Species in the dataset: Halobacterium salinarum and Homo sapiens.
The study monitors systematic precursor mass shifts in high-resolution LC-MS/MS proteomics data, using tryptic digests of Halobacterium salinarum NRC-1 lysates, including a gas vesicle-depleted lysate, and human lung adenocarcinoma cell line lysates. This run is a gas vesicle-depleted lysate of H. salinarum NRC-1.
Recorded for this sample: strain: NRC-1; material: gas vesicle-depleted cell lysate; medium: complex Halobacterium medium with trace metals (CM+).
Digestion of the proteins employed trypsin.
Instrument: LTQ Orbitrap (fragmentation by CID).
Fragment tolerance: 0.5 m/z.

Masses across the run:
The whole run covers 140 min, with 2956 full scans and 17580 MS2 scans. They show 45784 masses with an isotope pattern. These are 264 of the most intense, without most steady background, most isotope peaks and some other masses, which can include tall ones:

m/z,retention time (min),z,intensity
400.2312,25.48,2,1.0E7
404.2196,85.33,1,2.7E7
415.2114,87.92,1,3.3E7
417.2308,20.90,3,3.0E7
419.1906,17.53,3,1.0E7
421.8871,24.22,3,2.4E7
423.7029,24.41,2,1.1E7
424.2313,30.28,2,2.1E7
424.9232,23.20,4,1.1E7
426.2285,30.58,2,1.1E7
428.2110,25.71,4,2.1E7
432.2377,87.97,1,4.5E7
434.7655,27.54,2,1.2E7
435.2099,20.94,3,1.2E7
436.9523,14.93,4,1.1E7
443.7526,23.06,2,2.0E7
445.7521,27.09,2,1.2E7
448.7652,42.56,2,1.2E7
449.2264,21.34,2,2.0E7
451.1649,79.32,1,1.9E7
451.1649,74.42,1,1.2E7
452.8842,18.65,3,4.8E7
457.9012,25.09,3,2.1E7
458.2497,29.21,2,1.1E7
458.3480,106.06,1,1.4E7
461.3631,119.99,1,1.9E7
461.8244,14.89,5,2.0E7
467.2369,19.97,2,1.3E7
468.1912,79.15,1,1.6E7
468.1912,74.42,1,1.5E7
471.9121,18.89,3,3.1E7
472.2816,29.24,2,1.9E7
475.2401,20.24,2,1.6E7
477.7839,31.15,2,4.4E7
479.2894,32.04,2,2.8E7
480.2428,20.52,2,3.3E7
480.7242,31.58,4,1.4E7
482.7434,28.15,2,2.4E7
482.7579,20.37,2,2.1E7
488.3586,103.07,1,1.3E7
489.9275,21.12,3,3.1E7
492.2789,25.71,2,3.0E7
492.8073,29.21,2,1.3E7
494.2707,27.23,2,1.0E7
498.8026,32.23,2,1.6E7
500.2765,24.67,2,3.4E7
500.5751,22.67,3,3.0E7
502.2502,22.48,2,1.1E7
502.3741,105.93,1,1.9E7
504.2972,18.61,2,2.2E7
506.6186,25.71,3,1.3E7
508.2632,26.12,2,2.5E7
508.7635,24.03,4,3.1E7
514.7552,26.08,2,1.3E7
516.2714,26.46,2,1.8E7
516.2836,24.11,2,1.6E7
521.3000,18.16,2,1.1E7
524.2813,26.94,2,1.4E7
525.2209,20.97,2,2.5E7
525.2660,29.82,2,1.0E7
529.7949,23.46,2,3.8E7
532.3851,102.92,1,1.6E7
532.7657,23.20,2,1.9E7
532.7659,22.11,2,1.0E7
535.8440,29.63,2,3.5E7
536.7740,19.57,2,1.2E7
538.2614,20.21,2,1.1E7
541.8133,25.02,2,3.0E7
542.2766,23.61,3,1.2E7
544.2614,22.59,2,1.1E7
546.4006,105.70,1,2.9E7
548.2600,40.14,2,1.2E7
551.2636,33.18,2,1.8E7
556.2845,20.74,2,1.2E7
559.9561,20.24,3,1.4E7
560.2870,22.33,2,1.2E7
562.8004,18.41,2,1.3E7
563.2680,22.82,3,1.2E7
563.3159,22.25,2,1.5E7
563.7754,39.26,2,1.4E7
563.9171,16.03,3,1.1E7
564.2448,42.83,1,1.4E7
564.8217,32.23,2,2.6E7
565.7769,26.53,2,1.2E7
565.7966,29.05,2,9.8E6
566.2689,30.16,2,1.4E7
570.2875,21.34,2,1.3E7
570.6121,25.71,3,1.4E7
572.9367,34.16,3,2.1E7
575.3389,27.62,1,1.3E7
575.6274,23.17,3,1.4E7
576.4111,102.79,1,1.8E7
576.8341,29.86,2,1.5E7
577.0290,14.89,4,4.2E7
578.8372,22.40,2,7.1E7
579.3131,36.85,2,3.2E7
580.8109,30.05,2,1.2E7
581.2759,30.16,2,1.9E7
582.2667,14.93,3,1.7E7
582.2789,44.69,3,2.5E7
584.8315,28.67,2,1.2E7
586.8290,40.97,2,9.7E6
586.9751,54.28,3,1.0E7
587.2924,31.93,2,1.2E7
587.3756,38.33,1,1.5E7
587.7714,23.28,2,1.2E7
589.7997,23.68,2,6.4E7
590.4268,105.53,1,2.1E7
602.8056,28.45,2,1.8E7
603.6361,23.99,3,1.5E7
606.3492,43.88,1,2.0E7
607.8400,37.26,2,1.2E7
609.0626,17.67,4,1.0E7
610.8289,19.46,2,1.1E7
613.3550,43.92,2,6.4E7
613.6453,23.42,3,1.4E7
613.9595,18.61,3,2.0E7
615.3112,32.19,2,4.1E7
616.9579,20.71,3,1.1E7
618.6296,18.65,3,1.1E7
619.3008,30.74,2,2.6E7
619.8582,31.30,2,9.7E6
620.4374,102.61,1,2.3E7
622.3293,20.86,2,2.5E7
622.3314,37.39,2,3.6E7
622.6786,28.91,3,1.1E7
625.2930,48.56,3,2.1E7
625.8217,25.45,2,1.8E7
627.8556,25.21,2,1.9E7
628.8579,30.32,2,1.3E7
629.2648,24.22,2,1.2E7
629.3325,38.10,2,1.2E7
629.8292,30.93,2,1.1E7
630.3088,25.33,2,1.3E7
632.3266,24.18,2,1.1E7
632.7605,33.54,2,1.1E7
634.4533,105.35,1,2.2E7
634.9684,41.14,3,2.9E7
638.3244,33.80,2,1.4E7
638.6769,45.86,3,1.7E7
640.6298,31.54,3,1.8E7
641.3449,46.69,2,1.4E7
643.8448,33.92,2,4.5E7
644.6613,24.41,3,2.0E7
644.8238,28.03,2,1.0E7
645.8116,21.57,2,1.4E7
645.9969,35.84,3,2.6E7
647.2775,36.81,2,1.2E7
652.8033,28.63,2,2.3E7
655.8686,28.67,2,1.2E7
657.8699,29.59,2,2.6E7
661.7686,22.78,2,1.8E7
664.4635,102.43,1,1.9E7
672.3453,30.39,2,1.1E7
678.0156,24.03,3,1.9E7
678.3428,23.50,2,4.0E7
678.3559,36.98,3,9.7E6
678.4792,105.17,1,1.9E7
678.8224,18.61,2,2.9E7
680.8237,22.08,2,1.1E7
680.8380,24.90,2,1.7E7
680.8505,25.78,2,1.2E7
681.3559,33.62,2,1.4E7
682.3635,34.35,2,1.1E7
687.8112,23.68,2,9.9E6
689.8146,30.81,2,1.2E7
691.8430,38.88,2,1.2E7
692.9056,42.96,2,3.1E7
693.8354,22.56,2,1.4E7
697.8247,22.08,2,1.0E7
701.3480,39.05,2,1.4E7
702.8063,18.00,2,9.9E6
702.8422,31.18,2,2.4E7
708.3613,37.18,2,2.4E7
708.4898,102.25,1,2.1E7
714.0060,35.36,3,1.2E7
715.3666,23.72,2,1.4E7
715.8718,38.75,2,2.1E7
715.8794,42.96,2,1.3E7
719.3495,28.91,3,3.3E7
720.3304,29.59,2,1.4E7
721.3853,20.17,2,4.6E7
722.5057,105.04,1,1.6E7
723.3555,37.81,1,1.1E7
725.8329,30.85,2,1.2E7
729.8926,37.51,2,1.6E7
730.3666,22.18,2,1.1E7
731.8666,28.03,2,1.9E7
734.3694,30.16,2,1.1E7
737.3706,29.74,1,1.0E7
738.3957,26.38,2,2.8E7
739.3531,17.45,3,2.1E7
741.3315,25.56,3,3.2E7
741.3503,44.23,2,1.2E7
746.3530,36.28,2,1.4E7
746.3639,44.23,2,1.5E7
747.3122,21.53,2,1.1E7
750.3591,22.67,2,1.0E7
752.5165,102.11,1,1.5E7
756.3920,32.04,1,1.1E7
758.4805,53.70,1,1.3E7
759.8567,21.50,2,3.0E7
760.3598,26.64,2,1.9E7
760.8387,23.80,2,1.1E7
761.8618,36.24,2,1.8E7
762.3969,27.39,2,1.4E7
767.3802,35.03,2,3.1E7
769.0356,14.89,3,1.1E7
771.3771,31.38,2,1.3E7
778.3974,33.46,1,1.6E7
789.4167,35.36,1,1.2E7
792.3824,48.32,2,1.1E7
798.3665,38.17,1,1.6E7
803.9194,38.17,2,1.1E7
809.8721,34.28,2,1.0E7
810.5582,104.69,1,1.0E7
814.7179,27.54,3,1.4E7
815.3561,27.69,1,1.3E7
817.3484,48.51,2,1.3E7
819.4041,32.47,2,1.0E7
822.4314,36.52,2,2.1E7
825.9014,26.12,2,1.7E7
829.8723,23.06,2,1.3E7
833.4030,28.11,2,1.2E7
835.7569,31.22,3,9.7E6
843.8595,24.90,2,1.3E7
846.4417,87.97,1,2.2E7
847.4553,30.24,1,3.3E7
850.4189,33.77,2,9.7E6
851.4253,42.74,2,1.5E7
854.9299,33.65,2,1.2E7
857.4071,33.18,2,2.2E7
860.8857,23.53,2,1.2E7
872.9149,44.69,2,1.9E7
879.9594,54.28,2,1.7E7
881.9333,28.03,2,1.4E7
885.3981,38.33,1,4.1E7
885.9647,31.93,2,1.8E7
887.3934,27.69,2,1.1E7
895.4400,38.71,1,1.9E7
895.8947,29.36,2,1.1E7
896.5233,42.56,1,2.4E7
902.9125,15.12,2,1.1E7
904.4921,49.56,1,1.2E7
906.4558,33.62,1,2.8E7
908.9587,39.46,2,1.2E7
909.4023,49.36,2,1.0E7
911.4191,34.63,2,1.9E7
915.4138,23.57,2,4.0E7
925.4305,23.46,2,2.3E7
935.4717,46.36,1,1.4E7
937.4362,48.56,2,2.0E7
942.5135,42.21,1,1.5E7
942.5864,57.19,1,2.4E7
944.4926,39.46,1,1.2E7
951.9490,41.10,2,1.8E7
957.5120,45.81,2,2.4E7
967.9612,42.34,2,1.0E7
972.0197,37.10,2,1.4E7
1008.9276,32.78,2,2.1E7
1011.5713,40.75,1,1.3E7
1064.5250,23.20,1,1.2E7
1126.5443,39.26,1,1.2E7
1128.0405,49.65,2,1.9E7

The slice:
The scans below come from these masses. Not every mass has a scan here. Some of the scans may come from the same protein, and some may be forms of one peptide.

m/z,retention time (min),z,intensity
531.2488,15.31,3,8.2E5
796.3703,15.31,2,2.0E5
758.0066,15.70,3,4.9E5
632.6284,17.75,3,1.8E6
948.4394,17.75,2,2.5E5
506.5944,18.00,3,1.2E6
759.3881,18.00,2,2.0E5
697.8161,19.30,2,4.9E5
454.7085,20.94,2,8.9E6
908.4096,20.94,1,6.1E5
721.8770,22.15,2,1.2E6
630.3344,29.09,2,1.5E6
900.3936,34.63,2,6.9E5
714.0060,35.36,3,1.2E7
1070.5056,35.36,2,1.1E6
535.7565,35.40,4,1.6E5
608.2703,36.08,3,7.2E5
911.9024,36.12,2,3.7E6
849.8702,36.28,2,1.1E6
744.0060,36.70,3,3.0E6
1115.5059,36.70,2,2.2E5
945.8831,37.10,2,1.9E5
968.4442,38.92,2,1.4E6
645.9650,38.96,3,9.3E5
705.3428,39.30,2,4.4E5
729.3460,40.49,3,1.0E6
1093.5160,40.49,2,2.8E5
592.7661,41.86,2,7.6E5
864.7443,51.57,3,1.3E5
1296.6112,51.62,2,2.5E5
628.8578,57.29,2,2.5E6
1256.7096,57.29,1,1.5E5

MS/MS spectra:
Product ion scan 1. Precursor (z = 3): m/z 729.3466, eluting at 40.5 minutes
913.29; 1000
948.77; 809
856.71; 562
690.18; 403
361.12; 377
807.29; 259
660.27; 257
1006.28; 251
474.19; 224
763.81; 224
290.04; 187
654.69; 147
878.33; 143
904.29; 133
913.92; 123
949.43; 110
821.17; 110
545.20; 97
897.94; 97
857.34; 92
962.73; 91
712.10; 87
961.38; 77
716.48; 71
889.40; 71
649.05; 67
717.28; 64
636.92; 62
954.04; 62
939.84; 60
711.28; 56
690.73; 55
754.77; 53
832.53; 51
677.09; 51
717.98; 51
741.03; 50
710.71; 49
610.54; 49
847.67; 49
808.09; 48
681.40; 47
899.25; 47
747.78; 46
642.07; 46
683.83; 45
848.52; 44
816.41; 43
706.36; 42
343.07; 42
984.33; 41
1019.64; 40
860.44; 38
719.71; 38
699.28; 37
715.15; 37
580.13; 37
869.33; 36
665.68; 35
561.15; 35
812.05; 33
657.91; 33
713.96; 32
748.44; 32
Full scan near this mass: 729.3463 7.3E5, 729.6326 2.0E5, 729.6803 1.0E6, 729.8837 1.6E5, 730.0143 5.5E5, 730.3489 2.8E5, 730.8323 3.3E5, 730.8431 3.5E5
Match: HLLVEEDLDDEAFDAIADR
Match confidence: 0.99
Other contenders: none close
Source protein: OsmC domain protein (VNG_1041a, A0A510N613)
Interpreted peaks: 290.04: y2 | 343.07: y3-H2O | 361.12: y3 | 474.19: y4 | 545.20: y5 | 654.69: b11(2+) | 660.27: y6 | 690.18: b12(2+) | 763.81: b13(2+) | 807.29: y7 | 808.09: y7 M+1 | 821.17: b14(2+) | 856.71: b15(2+) | 878.33: y8 | 904.29: b16-H2O(2+) | 913.29: b16(2+) | 948.77: b17(2+) | 949.43: b8 | 1006.28: b18(2+)

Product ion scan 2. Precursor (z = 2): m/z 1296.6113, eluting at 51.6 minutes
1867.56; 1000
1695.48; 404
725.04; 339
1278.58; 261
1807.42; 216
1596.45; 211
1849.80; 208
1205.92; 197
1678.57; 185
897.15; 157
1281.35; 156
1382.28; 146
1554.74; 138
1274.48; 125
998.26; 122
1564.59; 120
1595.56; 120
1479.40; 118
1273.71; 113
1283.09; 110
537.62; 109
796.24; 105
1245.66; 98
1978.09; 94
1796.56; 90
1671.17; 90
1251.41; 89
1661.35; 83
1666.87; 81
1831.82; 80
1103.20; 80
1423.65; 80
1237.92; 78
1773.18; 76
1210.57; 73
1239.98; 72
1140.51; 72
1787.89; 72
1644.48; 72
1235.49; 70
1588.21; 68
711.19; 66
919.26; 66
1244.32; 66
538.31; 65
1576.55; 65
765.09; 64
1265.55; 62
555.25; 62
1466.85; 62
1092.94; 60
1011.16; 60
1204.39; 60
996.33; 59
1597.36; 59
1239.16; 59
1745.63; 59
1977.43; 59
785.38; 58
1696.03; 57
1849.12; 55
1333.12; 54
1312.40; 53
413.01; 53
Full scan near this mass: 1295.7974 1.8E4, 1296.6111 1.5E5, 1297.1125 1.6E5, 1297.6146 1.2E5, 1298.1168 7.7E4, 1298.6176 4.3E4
Match: DIVDTAGIENPTGVDVVTAPEWMY
Match confidence: 0.90
Other contenders: none close
Source protein: Leucine--tRNA ligase (leuS, Q9HN72)
Interpreted peaks: 725.04: y5 | 785.38: b8 | 796.24: y6 | 897.15: y7 | 996.33: y8 | 1011.16: b10-NH3 | 1382.28: b14 | 1479.40: b15-H2O | 1564.59: y14 | 1596.45: b16 | 1597.36: b16 M+1 | 1661.35: y15-NH3 | 1678.57: y15 or b17-NH3 | 1695.48: b17 | 1796.56: b18 | 1807.42: y16 | 1849.80: b19-H2O | 1867.56: b19

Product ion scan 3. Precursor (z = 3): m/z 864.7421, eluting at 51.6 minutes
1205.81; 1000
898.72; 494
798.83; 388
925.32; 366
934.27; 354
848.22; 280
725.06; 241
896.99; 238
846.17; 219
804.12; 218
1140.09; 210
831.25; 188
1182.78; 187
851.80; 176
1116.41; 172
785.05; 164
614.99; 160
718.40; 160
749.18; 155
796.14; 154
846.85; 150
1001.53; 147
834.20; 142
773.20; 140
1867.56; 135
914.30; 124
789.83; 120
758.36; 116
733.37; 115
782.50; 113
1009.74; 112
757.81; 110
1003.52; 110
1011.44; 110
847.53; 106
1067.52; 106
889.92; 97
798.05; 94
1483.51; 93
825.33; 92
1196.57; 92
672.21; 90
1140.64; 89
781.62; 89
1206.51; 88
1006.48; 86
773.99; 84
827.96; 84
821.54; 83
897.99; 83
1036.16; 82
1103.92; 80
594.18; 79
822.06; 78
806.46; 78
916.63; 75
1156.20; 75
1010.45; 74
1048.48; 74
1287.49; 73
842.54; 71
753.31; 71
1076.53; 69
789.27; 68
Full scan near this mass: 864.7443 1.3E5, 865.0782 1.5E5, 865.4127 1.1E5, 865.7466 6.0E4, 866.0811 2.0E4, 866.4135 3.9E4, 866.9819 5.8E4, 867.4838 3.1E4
Same neutral mass as scan 2, in a different charge state and at about the same time. The peaks in common include scan 2's b8, b19, y5, y6 and y7.
Match: DIVDTAGIENPTGVDVVTAPEWMY
Match confidence: 0.90
Other contenders: none close
Source protein: Leucine--tRNA ligase (leuS, Q9HN72)
Interpreted peaks: 614.99: b6 | 672.21: b7 | 725.06: y5 | 749.18: b15(2+) | 785.05: b8 | 789.83: b16-H2O(2+) | 796.14: y6 | 798.83: b16(2+) | 848.22: b17(2+) | 889.92: b18-H2O(2+) | 896.99: y7 | 897.99: y7 M+1 | 898.72: b18(2+) | 914.30: b9 | 925.32: b19-H2O(2+) | 934.27: b19(2+) | 1140.64: b22(2+) | 1205.81: b23(2+) | 1867.56: b19

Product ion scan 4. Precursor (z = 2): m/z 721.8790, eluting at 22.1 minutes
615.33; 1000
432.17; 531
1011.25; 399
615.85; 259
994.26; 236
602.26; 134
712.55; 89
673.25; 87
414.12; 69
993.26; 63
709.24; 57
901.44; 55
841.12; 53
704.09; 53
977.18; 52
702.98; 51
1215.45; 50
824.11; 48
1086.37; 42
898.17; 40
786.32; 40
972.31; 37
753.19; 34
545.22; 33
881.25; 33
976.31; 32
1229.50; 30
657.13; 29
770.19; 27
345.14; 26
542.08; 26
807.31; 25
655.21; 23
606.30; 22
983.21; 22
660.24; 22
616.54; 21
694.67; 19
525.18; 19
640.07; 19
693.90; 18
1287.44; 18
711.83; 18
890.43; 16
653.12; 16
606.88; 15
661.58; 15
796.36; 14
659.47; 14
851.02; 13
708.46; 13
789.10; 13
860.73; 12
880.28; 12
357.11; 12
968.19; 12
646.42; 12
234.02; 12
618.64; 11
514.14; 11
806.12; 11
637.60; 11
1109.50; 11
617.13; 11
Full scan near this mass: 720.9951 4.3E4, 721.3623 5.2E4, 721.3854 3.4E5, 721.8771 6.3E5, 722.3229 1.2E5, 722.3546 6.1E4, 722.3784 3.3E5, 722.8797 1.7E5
Match: LNENADLAGIPTSK
Match confidence: 0.99
Other contenders: none close
Source protein: Dipeptide ABC transporter dipeptide-binding (dppA, Q9HMW9)
Interpreted peaks: 414.12: y4-H2O | 432.17: y4 | 542.08: b5 | 545.22: y5 | 602.26: y6 | 655.21: y7-H2O | 657.13: b6 | 673.25: y7 | 712.55: p-H2O(2+) | 753.19: b7-NH3 | 770.19: b7 | 786.32: y8 | 824.11: b8-NH3 | 841.12: b8 | 881.25: b9-NH3 | 898.17: b9 | 901.44: y9 | 972.31: y10 | 993.26: b10-H2O | 994.26: b10-NH3 | 1011.25: b10 | 1086.37: y11 | 1215.45: y12

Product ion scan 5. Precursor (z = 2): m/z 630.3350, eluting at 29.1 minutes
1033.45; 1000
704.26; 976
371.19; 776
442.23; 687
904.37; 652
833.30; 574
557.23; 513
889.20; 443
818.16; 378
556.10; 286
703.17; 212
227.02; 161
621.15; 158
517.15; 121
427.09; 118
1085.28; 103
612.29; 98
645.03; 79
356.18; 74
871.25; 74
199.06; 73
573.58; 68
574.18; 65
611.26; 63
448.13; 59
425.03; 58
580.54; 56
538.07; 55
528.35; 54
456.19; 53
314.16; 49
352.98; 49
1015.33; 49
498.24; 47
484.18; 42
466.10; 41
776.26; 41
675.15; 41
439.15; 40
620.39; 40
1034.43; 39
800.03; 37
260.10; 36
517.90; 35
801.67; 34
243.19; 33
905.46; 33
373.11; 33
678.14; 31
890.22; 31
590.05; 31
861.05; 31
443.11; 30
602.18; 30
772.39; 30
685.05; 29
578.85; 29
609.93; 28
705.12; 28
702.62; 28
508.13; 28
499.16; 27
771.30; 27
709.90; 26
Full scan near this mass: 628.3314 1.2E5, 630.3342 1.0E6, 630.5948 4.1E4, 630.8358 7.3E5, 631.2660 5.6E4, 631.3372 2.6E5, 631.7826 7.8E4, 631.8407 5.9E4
Match: LLEAEFDAPVR
Match confidence: 0.99
Other contenders: none close
Source protein: Leucine--tRNA ligase (leuS, Q9HN72)
Interpreted peaks: 199.06: a2 | 227.02: b2 | 356.18: b3 | 371.19: y3 | 427.09: b4 | 442.23: y4 | 443.11: y4 M+1 | 517.15: y9(2+) | 556.10: b5 | 557.23: y5 | 621.15: p-H2O(2+) | 703.17: b6 | 704.26: y6 | 705.12: y6 M+1 | 818.16: b7 | 833.30: y7 | 871.25: b8-H2O | 889.20: b8 | 890.22: b8 M+1 | 904.37: y8 | 905.46: y8 M+1 | 1015.33: y9-H2O | 1033.45: y9 | 1034.43: y9 M+1 | 1085.28: b10

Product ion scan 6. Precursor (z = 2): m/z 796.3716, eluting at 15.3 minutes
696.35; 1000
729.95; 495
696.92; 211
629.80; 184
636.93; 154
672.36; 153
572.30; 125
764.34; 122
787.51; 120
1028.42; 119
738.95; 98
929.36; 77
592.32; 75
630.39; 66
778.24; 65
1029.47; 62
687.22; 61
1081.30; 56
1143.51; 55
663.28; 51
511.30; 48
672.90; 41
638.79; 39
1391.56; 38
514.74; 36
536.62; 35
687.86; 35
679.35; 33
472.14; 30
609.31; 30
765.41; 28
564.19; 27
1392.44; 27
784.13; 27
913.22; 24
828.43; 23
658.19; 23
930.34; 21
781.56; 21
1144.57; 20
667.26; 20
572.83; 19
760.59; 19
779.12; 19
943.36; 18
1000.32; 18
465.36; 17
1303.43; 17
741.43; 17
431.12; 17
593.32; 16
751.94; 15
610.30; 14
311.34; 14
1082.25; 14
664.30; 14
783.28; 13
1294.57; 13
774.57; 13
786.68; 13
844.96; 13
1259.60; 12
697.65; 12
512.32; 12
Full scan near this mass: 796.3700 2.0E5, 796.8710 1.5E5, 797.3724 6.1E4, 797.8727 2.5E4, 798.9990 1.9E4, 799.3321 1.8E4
Match: AEPGRPAIHVDEADD
Match confidence: 0.99
Other contenders: none close
Source protein: Leucine--tRNA ligase (leuS, Q9HN72)
Interpreted peaks: 511.30: b5 | 512.32: b5 M+1 | 564.19: y5 | 572.30: b11(2+) | 636.93: b12(2+) | 663.28: y6 | 664.30: y6 M+1 | 672.36: b13(2+) | 679.35: b7 | 696.35: y13(2+) | 729.95: b14(2+) | 764.34: a8 | 787.51: p-H2O(2+) | 913.22: y8 | 929.36: b9 | 930.34: b9 M+1 | 1028.42: b10 | 1029.47: b10 M+1 | 1081.30: y10 | 1082.25: y10 M+1 | 1143.51: b11 | 1144.57: b11 M+1 | 1391.56: y13 | 1392.44: y13 M+1

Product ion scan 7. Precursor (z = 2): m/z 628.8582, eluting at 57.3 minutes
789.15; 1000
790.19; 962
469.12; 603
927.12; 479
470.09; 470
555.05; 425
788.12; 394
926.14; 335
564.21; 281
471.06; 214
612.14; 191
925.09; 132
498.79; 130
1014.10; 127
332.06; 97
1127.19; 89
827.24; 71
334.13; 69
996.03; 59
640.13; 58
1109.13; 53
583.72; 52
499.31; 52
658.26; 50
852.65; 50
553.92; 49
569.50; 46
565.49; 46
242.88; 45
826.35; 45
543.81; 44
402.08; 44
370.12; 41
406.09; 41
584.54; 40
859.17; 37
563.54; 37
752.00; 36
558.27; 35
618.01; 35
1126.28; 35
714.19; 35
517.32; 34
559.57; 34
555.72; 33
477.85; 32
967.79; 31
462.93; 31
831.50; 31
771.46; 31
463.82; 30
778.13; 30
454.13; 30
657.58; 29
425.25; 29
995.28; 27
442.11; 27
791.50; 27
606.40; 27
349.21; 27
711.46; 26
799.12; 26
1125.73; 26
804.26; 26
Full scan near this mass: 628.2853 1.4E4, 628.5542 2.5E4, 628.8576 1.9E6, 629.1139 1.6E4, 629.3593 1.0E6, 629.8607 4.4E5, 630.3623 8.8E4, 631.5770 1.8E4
Match: AVQAVDELVSLL
Match confidence: 0.40
Other contenders: another sequence or form [0.60]
Source protein: Leucine--tRNA ligase (leuS, Q9HN72), if the peptide is right
Interpreted peaks: 332.06: y3 | 370.12: b4 | 469.12: b5 | 788.12: y7 | 826.35: b8 | 925.09: b9 | 995.28: b10-NH3

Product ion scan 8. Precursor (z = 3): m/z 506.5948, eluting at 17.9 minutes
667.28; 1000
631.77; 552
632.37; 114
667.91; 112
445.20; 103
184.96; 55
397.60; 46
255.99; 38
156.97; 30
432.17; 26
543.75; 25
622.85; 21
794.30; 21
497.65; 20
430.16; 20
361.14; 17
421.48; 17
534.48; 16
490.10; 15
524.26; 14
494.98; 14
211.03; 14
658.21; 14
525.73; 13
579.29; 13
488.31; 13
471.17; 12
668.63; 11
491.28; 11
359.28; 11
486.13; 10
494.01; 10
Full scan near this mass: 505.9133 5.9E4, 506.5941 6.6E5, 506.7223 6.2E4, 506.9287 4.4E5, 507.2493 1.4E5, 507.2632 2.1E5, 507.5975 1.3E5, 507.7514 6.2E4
Match: ALAPDHPLAEAAADR
Match confidence: 0.90
Other contenders: none close
Source protein: Leucine--tRNA ligase (leuS, Q9HN72)
Interpreted peaks: 184.96: b2 | 255.99: b3 | 432.17: y4 | 445.20: y13(3+) | 543.75: b11(2+) | 622.85: y12-H2O(2+) | 631.77: y12(2+) | 632.37: y6 | 667.28: y13(2+)

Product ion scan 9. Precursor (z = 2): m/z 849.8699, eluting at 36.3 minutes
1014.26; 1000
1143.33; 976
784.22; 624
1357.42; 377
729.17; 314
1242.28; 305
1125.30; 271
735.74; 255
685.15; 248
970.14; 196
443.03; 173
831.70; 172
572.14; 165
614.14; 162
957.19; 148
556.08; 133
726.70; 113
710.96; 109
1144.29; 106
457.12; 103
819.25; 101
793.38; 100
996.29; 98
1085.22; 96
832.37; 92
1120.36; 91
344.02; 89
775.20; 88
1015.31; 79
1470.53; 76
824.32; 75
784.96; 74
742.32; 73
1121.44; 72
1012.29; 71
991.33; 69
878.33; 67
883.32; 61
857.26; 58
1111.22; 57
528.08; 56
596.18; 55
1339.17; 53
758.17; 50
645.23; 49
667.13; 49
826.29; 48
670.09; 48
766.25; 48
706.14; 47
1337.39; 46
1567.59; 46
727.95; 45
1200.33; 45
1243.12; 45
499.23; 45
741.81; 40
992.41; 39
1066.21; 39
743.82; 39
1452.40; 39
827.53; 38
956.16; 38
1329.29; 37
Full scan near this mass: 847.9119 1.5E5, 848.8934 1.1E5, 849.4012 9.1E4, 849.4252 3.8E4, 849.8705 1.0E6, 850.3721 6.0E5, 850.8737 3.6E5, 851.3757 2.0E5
Match: IDIDVEGDLDDHDDL
Match confidence: 0.99
Other contenders: none close
Source protein: OsmC domain protein (VNG_1041a, A0A510N613)
Interpreted peaks: 344.02: y3-H2O | 457.12: b4 | 528.08: a5 | 556.08: b5 | 572.14: y10(2+) | 596.18: y5-H2O | 614.14: y5 | 667.13: b6-H2O | 670.09: y12-H2O(2+) | 685.15: b6 | 726.70: b13(2+) or y13-H2O(2+) | 729.17: y6 | 735.74: y13(2+) | 742.32: b7 | 775.20: b14-H2O(2+) | 784.22: b14(2+) or y14-H2O(2+) | 793.38: y14(2+) | 824.32: y7-H2O | 857.26: b8 | 957.19: y8 | 996.29: y9-H2O | 1014.26: y9 | 1015.31: y9 M+1 | 1085.22: b10 | 1125.30: y10-H2O | 1143.33: y10 | 1144.29: y10 M+1 | 1200.33: b11 | 1242.28: y11 | 1243.12: y11 M+1 | 1337.39: b12 | 1357.42: y12 | 1470.53: y13

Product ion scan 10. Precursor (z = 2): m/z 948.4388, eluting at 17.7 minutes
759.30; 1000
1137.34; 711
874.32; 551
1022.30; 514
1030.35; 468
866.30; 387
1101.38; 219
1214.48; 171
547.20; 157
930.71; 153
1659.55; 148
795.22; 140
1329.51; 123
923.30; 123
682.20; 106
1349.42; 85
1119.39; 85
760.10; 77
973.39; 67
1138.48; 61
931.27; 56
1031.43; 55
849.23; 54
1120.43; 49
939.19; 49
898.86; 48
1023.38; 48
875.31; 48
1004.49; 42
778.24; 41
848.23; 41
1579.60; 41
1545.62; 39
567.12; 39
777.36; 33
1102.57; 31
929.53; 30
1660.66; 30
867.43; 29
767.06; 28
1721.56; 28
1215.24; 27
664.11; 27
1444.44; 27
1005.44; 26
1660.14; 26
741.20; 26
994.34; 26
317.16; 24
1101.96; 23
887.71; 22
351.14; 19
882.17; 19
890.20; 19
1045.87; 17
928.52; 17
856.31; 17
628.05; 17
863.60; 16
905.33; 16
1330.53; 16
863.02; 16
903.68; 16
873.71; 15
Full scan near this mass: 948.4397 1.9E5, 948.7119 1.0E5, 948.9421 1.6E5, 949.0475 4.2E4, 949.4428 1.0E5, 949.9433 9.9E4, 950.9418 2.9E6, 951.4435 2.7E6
Match: VHNTDDLAGVDPDTEAAR
Match confidence: 0.99
Other contenders: none close
Source protein: Large ribosomal subunit protein eL32 (rpl32e, Q9HPB7)
Interpreted peaks: 317.16: y3 | 351.14: b3 | 547.20: y5 | 567.12: b5 | 664.11: b6-H2O | 682.20: b6 | 741.20: y7-H2O | 759.30: y7 | 760.10: y7 M+1 | 777.36: b7-H2O | 778.24: b7-NH3 | 795.22: b7 | 848.23: b8-H2O | 849.23: b8-NH3 | 856.31: y8-H2O | 866.30: b8 | 867.43: b8 M+1 | 874.32: y8 | 875.31: y8 M+1 | 898.86: y17(2+) | 905.33: b9-H2O | 923.30: b9 | 973.39: y9 | 994.34: a10 | 1004.49: b10-H2O | 1022.30: b10 | 1023.38: b10 M+1 | 1030.35: y10 | 1031.43: y10 M+1 | 1101.38: y11 | 1119.39: b11-H2O | 1137.34: b11 | 1138.48: b11 M+1 | 1214.48: y12 | 1329.51: y13 | 1330.53: y13 M+1 | 1349.42: b13 | 1444.44: y14 | 1545.62: y15 | 1579.60: b15 | 1659.55: y16 | 1721.56: b17

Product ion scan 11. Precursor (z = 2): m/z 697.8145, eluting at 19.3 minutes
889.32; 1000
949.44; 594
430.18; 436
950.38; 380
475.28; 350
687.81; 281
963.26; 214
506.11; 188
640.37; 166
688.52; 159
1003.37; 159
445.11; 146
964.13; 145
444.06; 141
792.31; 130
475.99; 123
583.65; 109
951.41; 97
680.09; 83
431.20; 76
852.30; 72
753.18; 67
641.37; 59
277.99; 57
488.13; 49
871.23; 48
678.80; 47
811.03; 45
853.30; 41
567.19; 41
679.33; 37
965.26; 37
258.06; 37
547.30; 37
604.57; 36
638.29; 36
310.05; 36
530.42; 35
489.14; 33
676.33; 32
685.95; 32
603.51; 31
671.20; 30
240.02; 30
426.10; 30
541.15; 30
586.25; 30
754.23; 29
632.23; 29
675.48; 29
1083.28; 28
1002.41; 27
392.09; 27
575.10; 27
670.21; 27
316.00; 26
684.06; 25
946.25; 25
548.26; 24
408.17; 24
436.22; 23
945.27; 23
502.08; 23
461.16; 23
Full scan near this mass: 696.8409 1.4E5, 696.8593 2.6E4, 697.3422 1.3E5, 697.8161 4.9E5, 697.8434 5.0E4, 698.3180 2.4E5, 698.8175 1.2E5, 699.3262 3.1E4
Match: LDYNPPGAMDSSK
Match confidence: 0.99
Other contenders: none close
Source protein: Dipeptide ABC transporter dipeptide-binding (dppA, Q9HMW9)
Interpreted peaks: 392.09: b3 | 436.22: y4 | 445.11: y9(2+) | 488.13: b4-H2O | 506.11: b4 | 567.19: y5 | 583.65: y11(2+) | 586.25: b5-NH3 | 638.29: y6 | 688.52: p-H2O(2+) | 792.31: y8 | 889.32: y9 | 1003.37: y10

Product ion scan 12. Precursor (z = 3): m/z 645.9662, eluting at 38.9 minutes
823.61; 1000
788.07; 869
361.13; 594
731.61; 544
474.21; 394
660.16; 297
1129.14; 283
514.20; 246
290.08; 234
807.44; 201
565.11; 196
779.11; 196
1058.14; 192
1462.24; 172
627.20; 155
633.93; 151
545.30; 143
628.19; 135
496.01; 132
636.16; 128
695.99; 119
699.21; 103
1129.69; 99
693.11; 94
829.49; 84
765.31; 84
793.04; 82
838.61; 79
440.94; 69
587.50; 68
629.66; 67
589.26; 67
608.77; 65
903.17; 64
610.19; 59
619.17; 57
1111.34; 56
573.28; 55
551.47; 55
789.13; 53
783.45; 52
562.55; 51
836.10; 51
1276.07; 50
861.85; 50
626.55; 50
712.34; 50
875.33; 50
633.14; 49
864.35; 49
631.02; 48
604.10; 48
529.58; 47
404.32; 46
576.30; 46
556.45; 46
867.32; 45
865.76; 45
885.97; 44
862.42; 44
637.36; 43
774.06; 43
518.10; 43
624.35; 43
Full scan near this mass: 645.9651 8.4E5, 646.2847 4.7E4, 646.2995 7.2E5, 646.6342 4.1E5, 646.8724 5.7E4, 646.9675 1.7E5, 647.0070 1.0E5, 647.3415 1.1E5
Compared with scan 1, the neutral mass is about 250.14 Da lighter. Recurring here: that scan's y2, y3, y4, y5, y6 and y7. Moved by the same mass, divided by the ion's charge: that scan's b8 to 699.21 (b6 here), b11(2+) to 529.58 (b9(2+) here), b12(2+) to 565.11 (b10(2+) here), b14(2+) to 695.99 (b12(2+) here), b15(2+) to 731.61 (b13(2+) here).
Match: LVEEDLDDEAFDAIADR
Match confidence: 0.99
Other contenders: none close
Source protein: OsmC domain protein (VNG_1041a, A0A510N613)
Interpreted peaks: 290.08: y2 | 361.13: y3 | 404.32: y7(2+) | 474.21: y4 | 529.58: b9(2+) | 545.30: y5 | 565.11: b10(2+) | 619.17: y11(2+) | 660.16: y6 | 695.99: b12(2+) | 699.21: b6 | 731.61: b13(2+) | 788.07: b14(2+) | 807.44: y7 | 823.61: b15(2+) | 862.42: y15(2+) | 1058.14: b9 | 1111.34: b10-H2O

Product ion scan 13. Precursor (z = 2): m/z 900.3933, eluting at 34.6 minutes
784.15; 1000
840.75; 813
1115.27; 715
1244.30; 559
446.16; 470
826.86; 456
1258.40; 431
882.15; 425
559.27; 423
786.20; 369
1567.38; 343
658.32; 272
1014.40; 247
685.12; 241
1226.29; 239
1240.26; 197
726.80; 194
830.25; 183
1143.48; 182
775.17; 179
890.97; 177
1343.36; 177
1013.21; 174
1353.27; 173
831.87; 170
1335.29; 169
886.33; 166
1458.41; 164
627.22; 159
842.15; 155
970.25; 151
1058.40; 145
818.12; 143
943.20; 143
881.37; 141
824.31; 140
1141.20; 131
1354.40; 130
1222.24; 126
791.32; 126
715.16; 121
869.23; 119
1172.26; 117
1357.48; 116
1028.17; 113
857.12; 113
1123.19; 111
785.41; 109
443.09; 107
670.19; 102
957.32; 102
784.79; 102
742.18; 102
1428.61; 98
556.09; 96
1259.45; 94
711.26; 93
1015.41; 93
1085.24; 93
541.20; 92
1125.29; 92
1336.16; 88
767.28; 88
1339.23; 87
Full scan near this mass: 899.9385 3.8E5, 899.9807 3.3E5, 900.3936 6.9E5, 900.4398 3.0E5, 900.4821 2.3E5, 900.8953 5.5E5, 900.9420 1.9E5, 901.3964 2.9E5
Relative to scan 9, this peptide measures about 101.05 Da heavier. The peaks in common include that scan's b5, b6, b7, b8 and b10. Moved by the same mass: that scan's y5 to 715.16 (y6 here), y6 to 830.25 (y7 here), y8 to 1058.40 (y9 here), y9 to 1115.27 (y10 here), y10 to 1244.30 (y11 here).
Match: IDIDVEGDLDDHDDLT
Match confidence: 0.99
Other contenders: none close
Source protein: OsmC domain protein (VNG_1041a, A0A510N613)
Interpreted peaks: 556.09: b5 | 685.12: b6 | 715.16: y6 | 726.80: b13(2+) | 742.18: b7 | 784.15: b14(2+) | 786.20: y14(2+) | 830.25: y7 | 840.75: b15(2+) | 857.12: b8 | 943.20: y8 | 970.25: b9 | 1058.40: y9 | 1085.24: b10 | 1115.27: y10 | 1226.29: y11-H2O | 1244.30: y11 | 1343.36: y12 | 1458.41: y13 | 1567.38: b14

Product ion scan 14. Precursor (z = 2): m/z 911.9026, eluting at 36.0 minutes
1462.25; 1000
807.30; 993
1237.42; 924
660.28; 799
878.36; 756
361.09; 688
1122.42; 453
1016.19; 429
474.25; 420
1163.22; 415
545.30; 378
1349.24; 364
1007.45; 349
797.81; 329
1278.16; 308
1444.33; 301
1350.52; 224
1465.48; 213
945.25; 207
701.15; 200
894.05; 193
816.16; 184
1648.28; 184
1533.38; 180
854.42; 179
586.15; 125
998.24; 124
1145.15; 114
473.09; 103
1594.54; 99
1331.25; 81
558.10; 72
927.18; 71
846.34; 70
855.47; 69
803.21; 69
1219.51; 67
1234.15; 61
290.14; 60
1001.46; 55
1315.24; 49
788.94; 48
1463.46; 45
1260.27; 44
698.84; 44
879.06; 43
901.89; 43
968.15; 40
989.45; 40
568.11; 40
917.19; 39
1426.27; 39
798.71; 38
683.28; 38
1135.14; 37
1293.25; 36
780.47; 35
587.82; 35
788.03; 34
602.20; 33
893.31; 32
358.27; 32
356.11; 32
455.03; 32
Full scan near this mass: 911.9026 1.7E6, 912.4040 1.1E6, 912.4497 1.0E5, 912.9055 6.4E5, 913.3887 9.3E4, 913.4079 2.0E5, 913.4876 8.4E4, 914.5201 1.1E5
Relative to scan 12, the neutral mass is about 113.09 Da lighter. Shared peaks include scan 12's y2, y3, y4, y5, y6 and y7. Shifted by that mass: that scan's b6 to 586.15 (b5 here), b9 to 945.25 (b8 here).
Match: VEEDLDDEAFDAIADR
Match confidence: 0.99
Other contenders: none close
Source protein: OsmC domain protein (VNG_1041a, A0A510N613)
Interpreted peaks: 290.14: y2 | 358.27: b3 | 361.09: y3 | 455.03: b4-H2O | 473.09: b4 | 474.25: y4 | 545.30: y5 | 558.10: a5 | 568.11: b5-H2O | 586.15: b5 | 660.28: y6 | 683.28: b6-H2O | 701.15: b6 | 797.81: y14(2+) | 807.30: y7 | 816.16: b7 | 878.36: y8 | 917.19: a8 | 927.18: b8-H2O | 945.25: b8 | 989.45: y9-H2O | 998.24: b9-H2O | 1007.45: y9 | 1016.19: b9 | 1122.42: y10 | 1145.15: b10-H2O | 1163.22: b10 | 1219.51: y11-H2O | 1237.42: y11 | 1260.27: b11-H2O | 1278.16: b11 | 1331.25: b12-H2O | 1349.24: b12 | 1350.52: y12 | 1465.48: y13 | 1533.38: b14 | 1594.54: y14 | 1648.28: b15

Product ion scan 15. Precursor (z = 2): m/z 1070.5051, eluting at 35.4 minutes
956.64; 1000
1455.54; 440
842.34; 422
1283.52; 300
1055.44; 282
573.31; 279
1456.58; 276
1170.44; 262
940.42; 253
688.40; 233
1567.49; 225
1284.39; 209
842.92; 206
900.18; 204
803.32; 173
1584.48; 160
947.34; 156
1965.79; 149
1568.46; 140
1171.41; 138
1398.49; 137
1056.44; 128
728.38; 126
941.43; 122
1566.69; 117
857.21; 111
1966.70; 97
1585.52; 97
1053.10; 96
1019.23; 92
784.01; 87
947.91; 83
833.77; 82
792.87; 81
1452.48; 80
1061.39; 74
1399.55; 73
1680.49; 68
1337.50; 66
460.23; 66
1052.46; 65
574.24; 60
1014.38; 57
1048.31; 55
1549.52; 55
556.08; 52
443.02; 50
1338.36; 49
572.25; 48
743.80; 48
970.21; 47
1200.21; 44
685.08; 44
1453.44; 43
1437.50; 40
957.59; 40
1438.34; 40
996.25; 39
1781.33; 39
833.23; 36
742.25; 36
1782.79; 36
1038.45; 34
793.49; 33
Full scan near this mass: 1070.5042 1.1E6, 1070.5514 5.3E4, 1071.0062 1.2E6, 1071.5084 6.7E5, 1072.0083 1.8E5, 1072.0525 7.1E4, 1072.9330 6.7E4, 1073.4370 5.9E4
Against scan 13, this peptide measures about 340.22 Da heavier. The peaks in common include that scan's b5, b7, b8 and b14. Shifted by that mass: that scan's y6 to 1055.44 (y9 here), y7 to 1170.44 (y10 here), y8 to 1283.52 (y11 here), y9 to 1398.49 (y12 here), y10 to 1455.54 (y13 here).
Match: IDIDVEGDLDDHDDLTAIR
Match confidence: 0.99
Other contenders: none close
Source protein: OsmC domain protein (VNG_1041a, A0A510N613)
Interpreted peaks: 460.23: y4 | 556.08: b5 | 573.31: y5 | 574.24: y5 M+1 | 688.40: y6 | 728.38: y13(2+) | 742.25: b7 | 792.87: y14(2+) | 803.32: y7 | 842.34: y15(2+) | 857.21: b8 | 940.42: y8 | 941.43: y8 M+1 | 947.34: y17-H2O(2+) | 956.64: y17(2+) | 1014.38: y18(2+) | 1038.45: y9-NH3 | 1055.44: y9 | 1056.44: y9 M+1 | 1061.39: p-H2O(2+) | 1170.44: y10 | 1171.41: y10 M+1 | 1283.52: y11 | 1284.39: y11 M+1 | 1337.50: b12 | 1338.36: b12 M+1 | 1398.49: y12 | 1399.55: y12 M+1 | 1437.50: y13-H2O | 1438.34: y13-H2O M+1 | 1452.48: b13 | 1453.44: b13 M+1 | 1455.54: y13 | 1456.58: y13 M+1 | 1549.52: b14-H2O | 1566.69: y14-H2O | 1567.49: b14 | 1568.46: b14 M+1 | 1584.48: y14 | 1585.52: y14 M+1 | 1680.49: b15 | 1965.79: b18 | 1966.70: b18 M+1

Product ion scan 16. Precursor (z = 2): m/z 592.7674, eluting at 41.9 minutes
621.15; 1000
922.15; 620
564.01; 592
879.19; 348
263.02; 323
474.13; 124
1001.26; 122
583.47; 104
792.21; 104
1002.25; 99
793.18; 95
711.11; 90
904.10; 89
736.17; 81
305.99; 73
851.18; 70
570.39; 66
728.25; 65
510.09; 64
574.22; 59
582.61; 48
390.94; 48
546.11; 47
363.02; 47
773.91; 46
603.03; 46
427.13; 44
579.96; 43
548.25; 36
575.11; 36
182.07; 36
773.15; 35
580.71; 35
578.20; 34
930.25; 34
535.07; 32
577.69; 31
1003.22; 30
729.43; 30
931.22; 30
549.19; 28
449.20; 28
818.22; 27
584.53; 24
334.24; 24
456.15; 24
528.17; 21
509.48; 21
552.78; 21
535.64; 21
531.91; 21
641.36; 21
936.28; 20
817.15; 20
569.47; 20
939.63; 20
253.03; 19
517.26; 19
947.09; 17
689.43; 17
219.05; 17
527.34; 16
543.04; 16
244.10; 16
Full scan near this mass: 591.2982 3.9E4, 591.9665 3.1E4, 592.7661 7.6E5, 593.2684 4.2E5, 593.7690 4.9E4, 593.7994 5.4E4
Match: FASPAFDDAPF
Match confidence: 0.99
Other contenders: none close
Source protein: Leucine--tRNA ligase (leuS, Q9HN72)
Interpreted peaks: 219.05: b2 | 263.02: y2 | 305.99: b3 | 456.15: b5-H2O | 474.13: b5 | 546.11: y5-H2O | 564.01: y5 | 583.47: p-H2O(2+) | 621.15: b6 | 711.11: y6 | 736.17: b7 | 851.18: b8 | 879.19: y8 | 904.10: b9-H2O | 922.15: b9 | 1001.26: b10-H2O | 1002.25: b10-H2O M+1

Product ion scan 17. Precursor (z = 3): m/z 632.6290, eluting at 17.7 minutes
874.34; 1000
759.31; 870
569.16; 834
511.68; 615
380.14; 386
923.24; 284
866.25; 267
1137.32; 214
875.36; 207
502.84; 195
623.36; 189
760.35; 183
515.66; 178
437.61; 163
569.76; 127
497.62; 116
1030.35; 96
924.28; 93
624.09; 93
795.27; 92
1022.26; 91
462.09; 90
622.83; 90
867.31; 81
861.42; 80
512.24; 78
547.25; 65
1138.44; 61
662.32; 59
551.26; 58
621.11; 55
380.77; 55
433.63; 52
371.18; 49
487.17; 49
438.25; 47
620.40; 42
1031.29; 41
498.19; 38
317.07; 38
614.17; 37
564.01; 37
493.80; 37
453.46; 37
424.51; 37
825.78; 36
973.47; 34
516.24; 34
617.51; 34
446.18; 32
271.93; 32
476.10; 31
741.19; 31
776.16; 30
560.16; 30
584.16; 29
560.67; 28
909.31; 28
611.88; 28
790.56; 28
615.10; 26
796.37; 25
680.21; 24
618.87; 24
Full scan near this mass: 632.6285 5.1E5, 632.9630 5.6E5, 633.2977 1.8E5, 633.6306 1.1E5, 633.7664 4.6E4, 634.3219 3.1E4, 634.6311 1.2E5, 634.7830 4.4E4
The same neutral mass as scan 10, at another charge and at about the same time. Recurring here: scan 10's b10, b11, y3, y5, y7, y8, y9 and y10.
Match: VHNTDDLAGVDPDTEAAR
Match confidence: 0.99
Other contenders: none close
Source protein: Large ribosomal subunit protein eL32 (rpl32e, Q9HPB7)
Interpreted peaks: 317.07: y3 | 380.14: y7(2+) | 437.61: y8(2+) | 446.18: y4 | 462.09: b9(2+) | 487.17: y9(2+) | 502.84: b10-H2O(2+) | 511.68: b10(2+) | 515.66: y10(2+) | 547.25: y5 | 551.26: y11(2+) | 569.16: b11(2+) | 662.32: y6 | 741.19: y7-H2O | 759.31: y7 | 760.35: y7 M+1 | 795.27: b7 | 796.37: b7 M+1 | 825.78: b16(2+) | 861.42: b17(2+) | 866.25: b8 | 867.31: b8 M+1 | 874.34: y8 | 875.36: y8 M+1 | 923.24: b9 | 924.28: b9 M+1 | 973.47: y9 | 1022.26: b10 | 1030.35: y10 | 1031.29: y10 M+1 | 1137.32: b11 | 1138.44: b11 M+1

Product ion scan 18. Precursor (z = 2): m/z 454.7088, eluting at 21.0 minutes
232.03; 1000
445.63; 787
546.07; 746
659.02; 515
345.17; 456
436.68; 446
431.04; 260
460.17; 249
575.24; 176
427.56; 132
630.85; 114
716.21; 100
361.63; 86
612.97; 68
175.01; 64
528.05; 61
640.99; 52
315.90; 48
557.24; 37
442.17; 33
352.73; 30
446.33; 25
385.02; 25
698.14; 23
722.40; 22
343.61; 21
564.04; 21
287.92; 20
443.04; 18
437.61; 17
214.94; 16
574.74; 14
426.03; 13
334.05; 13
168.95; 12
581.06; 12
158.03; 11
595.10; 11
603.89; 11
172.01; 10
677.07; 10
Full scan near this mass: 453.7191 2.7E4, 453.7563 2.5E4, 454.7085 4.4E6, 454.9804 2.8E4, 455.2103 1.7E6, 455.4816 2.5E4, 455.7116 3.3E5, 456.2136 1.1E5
Match: EGFDDLGR
Match confidence: 0.99
Other contenders: none close
Source protein: OsmC domain protein (VNG_1041a, A0A510N613)
Interpreted peaks: 175.01: y1 | 232.03: y2 | 345.17: y3 | 352.73: y6-H2O(2+) | 361.63: y6(2+) | 431.04: b4-H2O | 442.17: y4-H2O | 445.63: p-H2O(2+) | 460.17: y4 | 546.07: b5-H2O | 557.24: y5-H2O | 564.04: b5 | 575.24: y5 | 716.21: b7-H2O | 722.40: y6

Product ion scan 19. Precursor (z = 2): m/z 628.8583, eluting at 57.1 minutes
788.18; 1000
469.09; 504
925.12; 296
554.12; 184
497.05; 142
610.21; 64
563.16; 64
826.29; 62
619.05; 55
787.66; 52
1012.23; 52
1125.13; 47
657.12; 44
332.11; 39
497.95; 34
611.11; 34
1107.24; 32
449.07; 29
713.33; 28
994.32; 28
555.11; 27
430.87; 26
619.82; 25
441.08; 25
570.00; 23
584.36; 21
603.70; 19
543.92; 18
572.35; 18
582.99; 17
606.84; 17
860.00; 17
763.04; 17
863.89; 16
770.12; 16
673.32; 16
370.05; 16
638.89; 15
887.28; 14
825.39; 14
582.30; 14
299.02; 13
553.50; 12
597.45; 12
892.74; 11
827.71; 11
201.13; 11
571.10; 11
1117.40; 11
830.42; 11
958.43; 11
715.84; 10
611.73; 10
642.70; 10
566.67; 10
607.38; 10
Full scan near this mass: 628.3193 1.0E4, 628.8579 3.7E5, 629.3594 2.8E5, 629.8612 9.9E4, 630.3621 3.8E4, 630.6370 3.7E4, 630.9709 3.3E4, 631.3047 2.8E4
Match: AVQAVDELVSLL
Match confidence: 0.99
Other contenders: none close
Source protein: Leucine--tRNA ligase (leuS, Q9HN72)
Interpreted peaks: 332.11: y3 | 430.87: y4 | 441.08: a5 | 469.09: b5 | 713.33: b7 | 788.18: y7 | 826.29: b8 | 925.12: b9 | 994.32: b10-H2O | 1012.23: b10 | 1107.24: b11-H2O

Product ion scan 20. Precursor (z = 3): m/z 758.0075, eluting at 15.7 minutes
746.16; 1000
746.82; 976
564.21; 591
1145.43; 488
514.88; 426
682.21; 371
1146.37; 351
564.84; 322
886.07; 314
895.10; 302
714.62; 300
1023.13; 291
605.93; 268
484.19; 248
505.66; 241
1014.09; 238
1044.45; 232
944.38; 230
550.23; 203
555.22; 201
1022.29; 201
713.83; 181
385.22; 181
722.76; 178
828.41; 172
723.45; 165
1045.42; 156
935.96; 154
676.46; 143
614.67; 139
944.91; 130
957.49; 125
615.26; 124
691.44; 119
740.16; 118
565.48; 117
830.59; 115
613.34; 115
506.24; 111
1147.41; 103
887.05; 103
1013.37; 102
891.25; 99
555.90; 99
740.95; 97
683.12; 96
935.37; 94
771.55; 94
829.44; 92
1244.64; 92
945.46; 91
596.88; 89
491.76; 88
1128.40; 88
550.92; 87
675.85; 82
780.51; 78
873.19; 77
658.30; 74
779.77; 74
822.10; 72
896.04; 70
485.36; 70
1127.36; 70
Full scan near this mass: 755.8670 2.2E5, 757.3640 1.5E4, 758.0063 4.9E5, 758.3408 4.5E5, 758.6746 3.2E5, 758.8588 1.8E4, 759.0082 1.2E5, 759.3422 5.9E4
Match: unidentified

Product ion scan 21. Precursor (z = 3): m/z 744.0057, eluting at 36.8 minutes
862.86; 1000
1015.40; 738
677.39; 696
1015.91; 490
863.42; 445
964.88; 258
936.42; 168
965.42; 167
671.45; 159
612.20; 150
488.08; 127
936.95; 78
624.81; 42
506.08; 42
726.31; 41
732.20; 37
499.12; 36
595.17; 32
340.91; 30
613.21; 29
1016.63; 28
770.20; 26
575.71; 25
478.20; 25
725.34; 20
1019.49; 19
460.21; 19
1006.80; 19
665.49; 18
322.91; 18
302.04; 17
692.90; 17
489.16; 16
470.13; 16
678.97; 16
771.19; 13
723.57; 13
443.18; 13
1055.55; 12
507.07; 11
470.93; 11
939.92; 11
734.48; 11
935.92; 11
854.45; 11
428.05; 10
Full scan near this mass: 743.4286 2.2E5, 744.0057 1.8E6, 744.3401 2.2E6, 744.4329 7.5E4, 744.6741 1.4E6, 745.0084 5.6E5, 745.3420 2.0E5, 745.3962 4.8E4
Match: SITGFPNEWEEGIVDEHDR
Match confidence: 0.90
Other contenders: none close
Source protein: ThiJ/PfpI domain protein (VNG_0557H, Q9HRT2)
Interpreted peaks: 478.20: a5 | 488.08: b5-H2O | 489.16: b5-H2O M+1 | 506.08: b5 | 507.07: b5 M+1 | 575.71: y14(3+) | 624.81: y15(3+) | 671.45: y17-H2O(3+) or y5 | 677.39: y17(3+) | 770.20: y6 | 771.19: y6 M+1 | 862.86: y14(2+) | 936.42: y15(2+) | 964.88: y16(2+) | 1015.40: y17(2+)

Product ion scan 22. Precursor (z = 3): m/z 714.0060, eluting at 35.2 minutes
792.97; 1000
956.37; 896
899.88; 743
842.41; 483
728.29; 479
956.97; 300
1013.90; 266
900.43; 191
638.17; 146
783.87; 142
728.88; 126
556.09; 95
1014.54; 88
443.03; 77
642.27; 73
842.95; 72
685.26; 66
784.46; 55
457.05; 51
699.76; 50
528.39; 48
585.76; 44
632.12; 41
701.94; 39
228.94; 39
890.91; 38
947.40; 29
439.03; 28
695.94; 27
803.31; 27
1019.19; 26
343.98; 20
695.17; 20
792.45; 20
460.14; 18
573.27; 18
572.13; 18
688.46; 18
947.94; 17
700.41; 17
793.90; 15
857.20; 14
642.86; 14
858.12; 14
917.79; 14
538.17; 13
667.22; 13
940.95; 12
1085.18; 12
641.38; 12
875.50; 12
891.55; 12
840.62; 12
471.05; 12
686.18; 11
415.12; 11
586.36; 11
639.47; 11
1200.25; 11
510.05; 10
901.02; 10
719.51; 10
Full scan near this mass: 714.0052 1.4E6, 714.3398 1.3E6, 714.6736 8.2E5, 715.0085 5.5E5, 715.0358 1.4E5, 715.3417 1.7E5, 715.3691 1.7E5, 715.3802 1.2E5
The same neutral mass as scan 15, in a different charge state and at about the same time. The peaks in common include that scan's b5, y7, y13(2+), y14(2+), y15(2+), y17(2+) and y18(2+).
Match: IDIDVEGDLDDHDDLTAIR
Match confidence: 0.99
Other contenders: none close
Source protein: OsmC domain protein (VNG_1041a, A0A510N613)
Interpreted peaks: 228.94: b2 | 439.03: b4-H2O | 443.03: y4-NH3 | 457.05: b4 | 528.39: y9(2+) | 556.09: b5 | 585.76: y10(2+) | 638.17: y17(3+) | 642.27: y11(2+) | 685.26: b6 | 686.18: b6 M+1 | 699.76: y12(2+) | 728.29: y13(2+) | 783.87: y14-H2O(2+) or b14(2+) | 792.97: y14(2+) | 803.31: y7 | 842.41: y15(2+) | 890.91: y16-H2O(2+) | 899.88: y16(2+) | 947.40: y17-H2O(2+) | 956.37: y17(2+) | 1013.90: y18(2+)

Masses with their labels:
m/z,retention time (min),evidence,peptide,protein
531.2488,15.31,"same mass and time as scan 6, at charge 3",AEPGRPAIHVDEADD,leuS
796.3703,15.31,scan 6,AEPGRPAIHVDEADD,leuS
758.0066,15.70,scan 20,unassigned,-
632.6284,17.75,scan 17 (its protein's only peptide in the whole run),VHNTDDLAGVDPDTEAAR,rpl32e (rests on one peptide)
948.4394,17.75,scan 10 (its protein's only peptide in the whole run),VHNTDDLAGVDPDTEAAR,rpl32e (rests on one peptide)
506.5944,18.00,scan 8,ALAPDHPLAEAAADR,leuS
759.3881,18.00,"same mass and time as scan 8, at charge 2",ALAPDHPLAEAAADR,leuS
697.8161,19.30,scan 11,LDYNPPGAMDSSK,dppA
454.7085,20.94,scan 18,EGFDDLGR,OsmC domain protein (A0A510N613)
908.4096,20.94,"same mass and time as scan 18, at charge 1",EGFDDLGR,OsmC domain protein (A0A510N613)
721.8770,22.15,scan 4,LNENADLAGIPTSK,dppA
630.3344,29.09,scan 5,LLEAEFDAPVR,leuS
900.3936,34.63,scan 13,IDIDVEGDLDDHDDLT,OsmC domain protein (A0A510N613)
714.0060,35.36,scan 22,IDIDVEGDLDDHDDLTAIR,OsmC domain protein (A0A510N613)
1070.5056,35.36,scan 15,IDIDVEGDLDDHDDLTAIR,OsmC domain protein (A0A510N613)
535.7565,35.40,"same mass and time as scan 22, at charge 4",IDIDVEGDLDDHDDLTAIR,OsmC domain protein (A0A510N613)
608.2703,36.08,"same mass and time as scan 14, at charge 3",VEEDLDDEAFDAIADR,OsmC domain protein (A0A510N613)
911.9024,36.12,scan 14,VEEDLDDEAFDAIADR,OsmC domain protein (A0A510N613)
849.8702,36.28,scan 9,IDIDVEGDLDDHDDL,OsmC domain protein (A0A510N613)
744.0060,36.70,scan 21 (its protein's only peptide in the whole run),SITGFPNEWEEGIVDEHDR,ThiJ/PfpI domain protein (Q9HRT2) (rests on one peptide)
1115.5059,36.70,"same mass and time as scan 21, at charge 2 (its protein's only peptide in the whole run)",SITGFPNEWEEGIVDEHDR,ThiJ/PfpI domain protein (Q9HRT2) (rests on one peptide)
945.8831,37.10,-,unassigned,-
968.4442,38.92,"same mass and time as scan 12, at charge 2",LVEEDLDDEAFDAIADR,OsmC domain protein (A0A510N613)
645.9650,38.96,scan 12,LVEEDLDDEAFDAIADR,OsmC domain protein (A0A510N613)
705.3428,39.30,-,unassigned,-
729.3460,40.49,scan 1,HLLVEEDLDDEAFDAIADR,OsmC domain protein (A0A510N613)
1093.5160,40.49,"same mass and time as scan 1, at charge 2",HLLVEEDLDDEAFDAIADR,OsmC domain protein (A0A510N613)
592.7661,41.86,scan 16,FASPAFDDAPF,leuS
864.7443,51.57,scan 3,DIVDTAGIENPTGVDVVTAPEWMY,leuS
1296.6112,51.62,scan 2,DIVDTAGIENPTGVDVVTAPEWMY,leuS
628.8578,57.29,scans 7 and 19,AVQAVDELVSLL,leuS
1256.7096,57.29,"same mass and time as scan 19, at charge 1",AVQAVDELVSLL,leuS

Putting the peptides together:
- Scans 1, 9, 12, 13, 14, 15, 18 and 22: 7 peptides of OsmC domain protein (VNG_1041a, A0A510N613). These scans cover residues 59-85 and 87-105 of its 131 residues.
- Scans 2, 3, 5, 6, 8, 16 and 19: 6 peptides of Leucine--tRNA ligase (leuS, Q9HN72). These scans cover residues 265-279, 498-508, 672-683, 760-783, 846-856 and 871-885 of its 885 residues. Scan 7 may belong here too.
- Scans 4 and 11: 2 peptides of Dipeptide ABC transporter dipeptide-binding (dppA, Q9HMW9). These scans cover residues 285-297 and 543-556 of its 658 residues.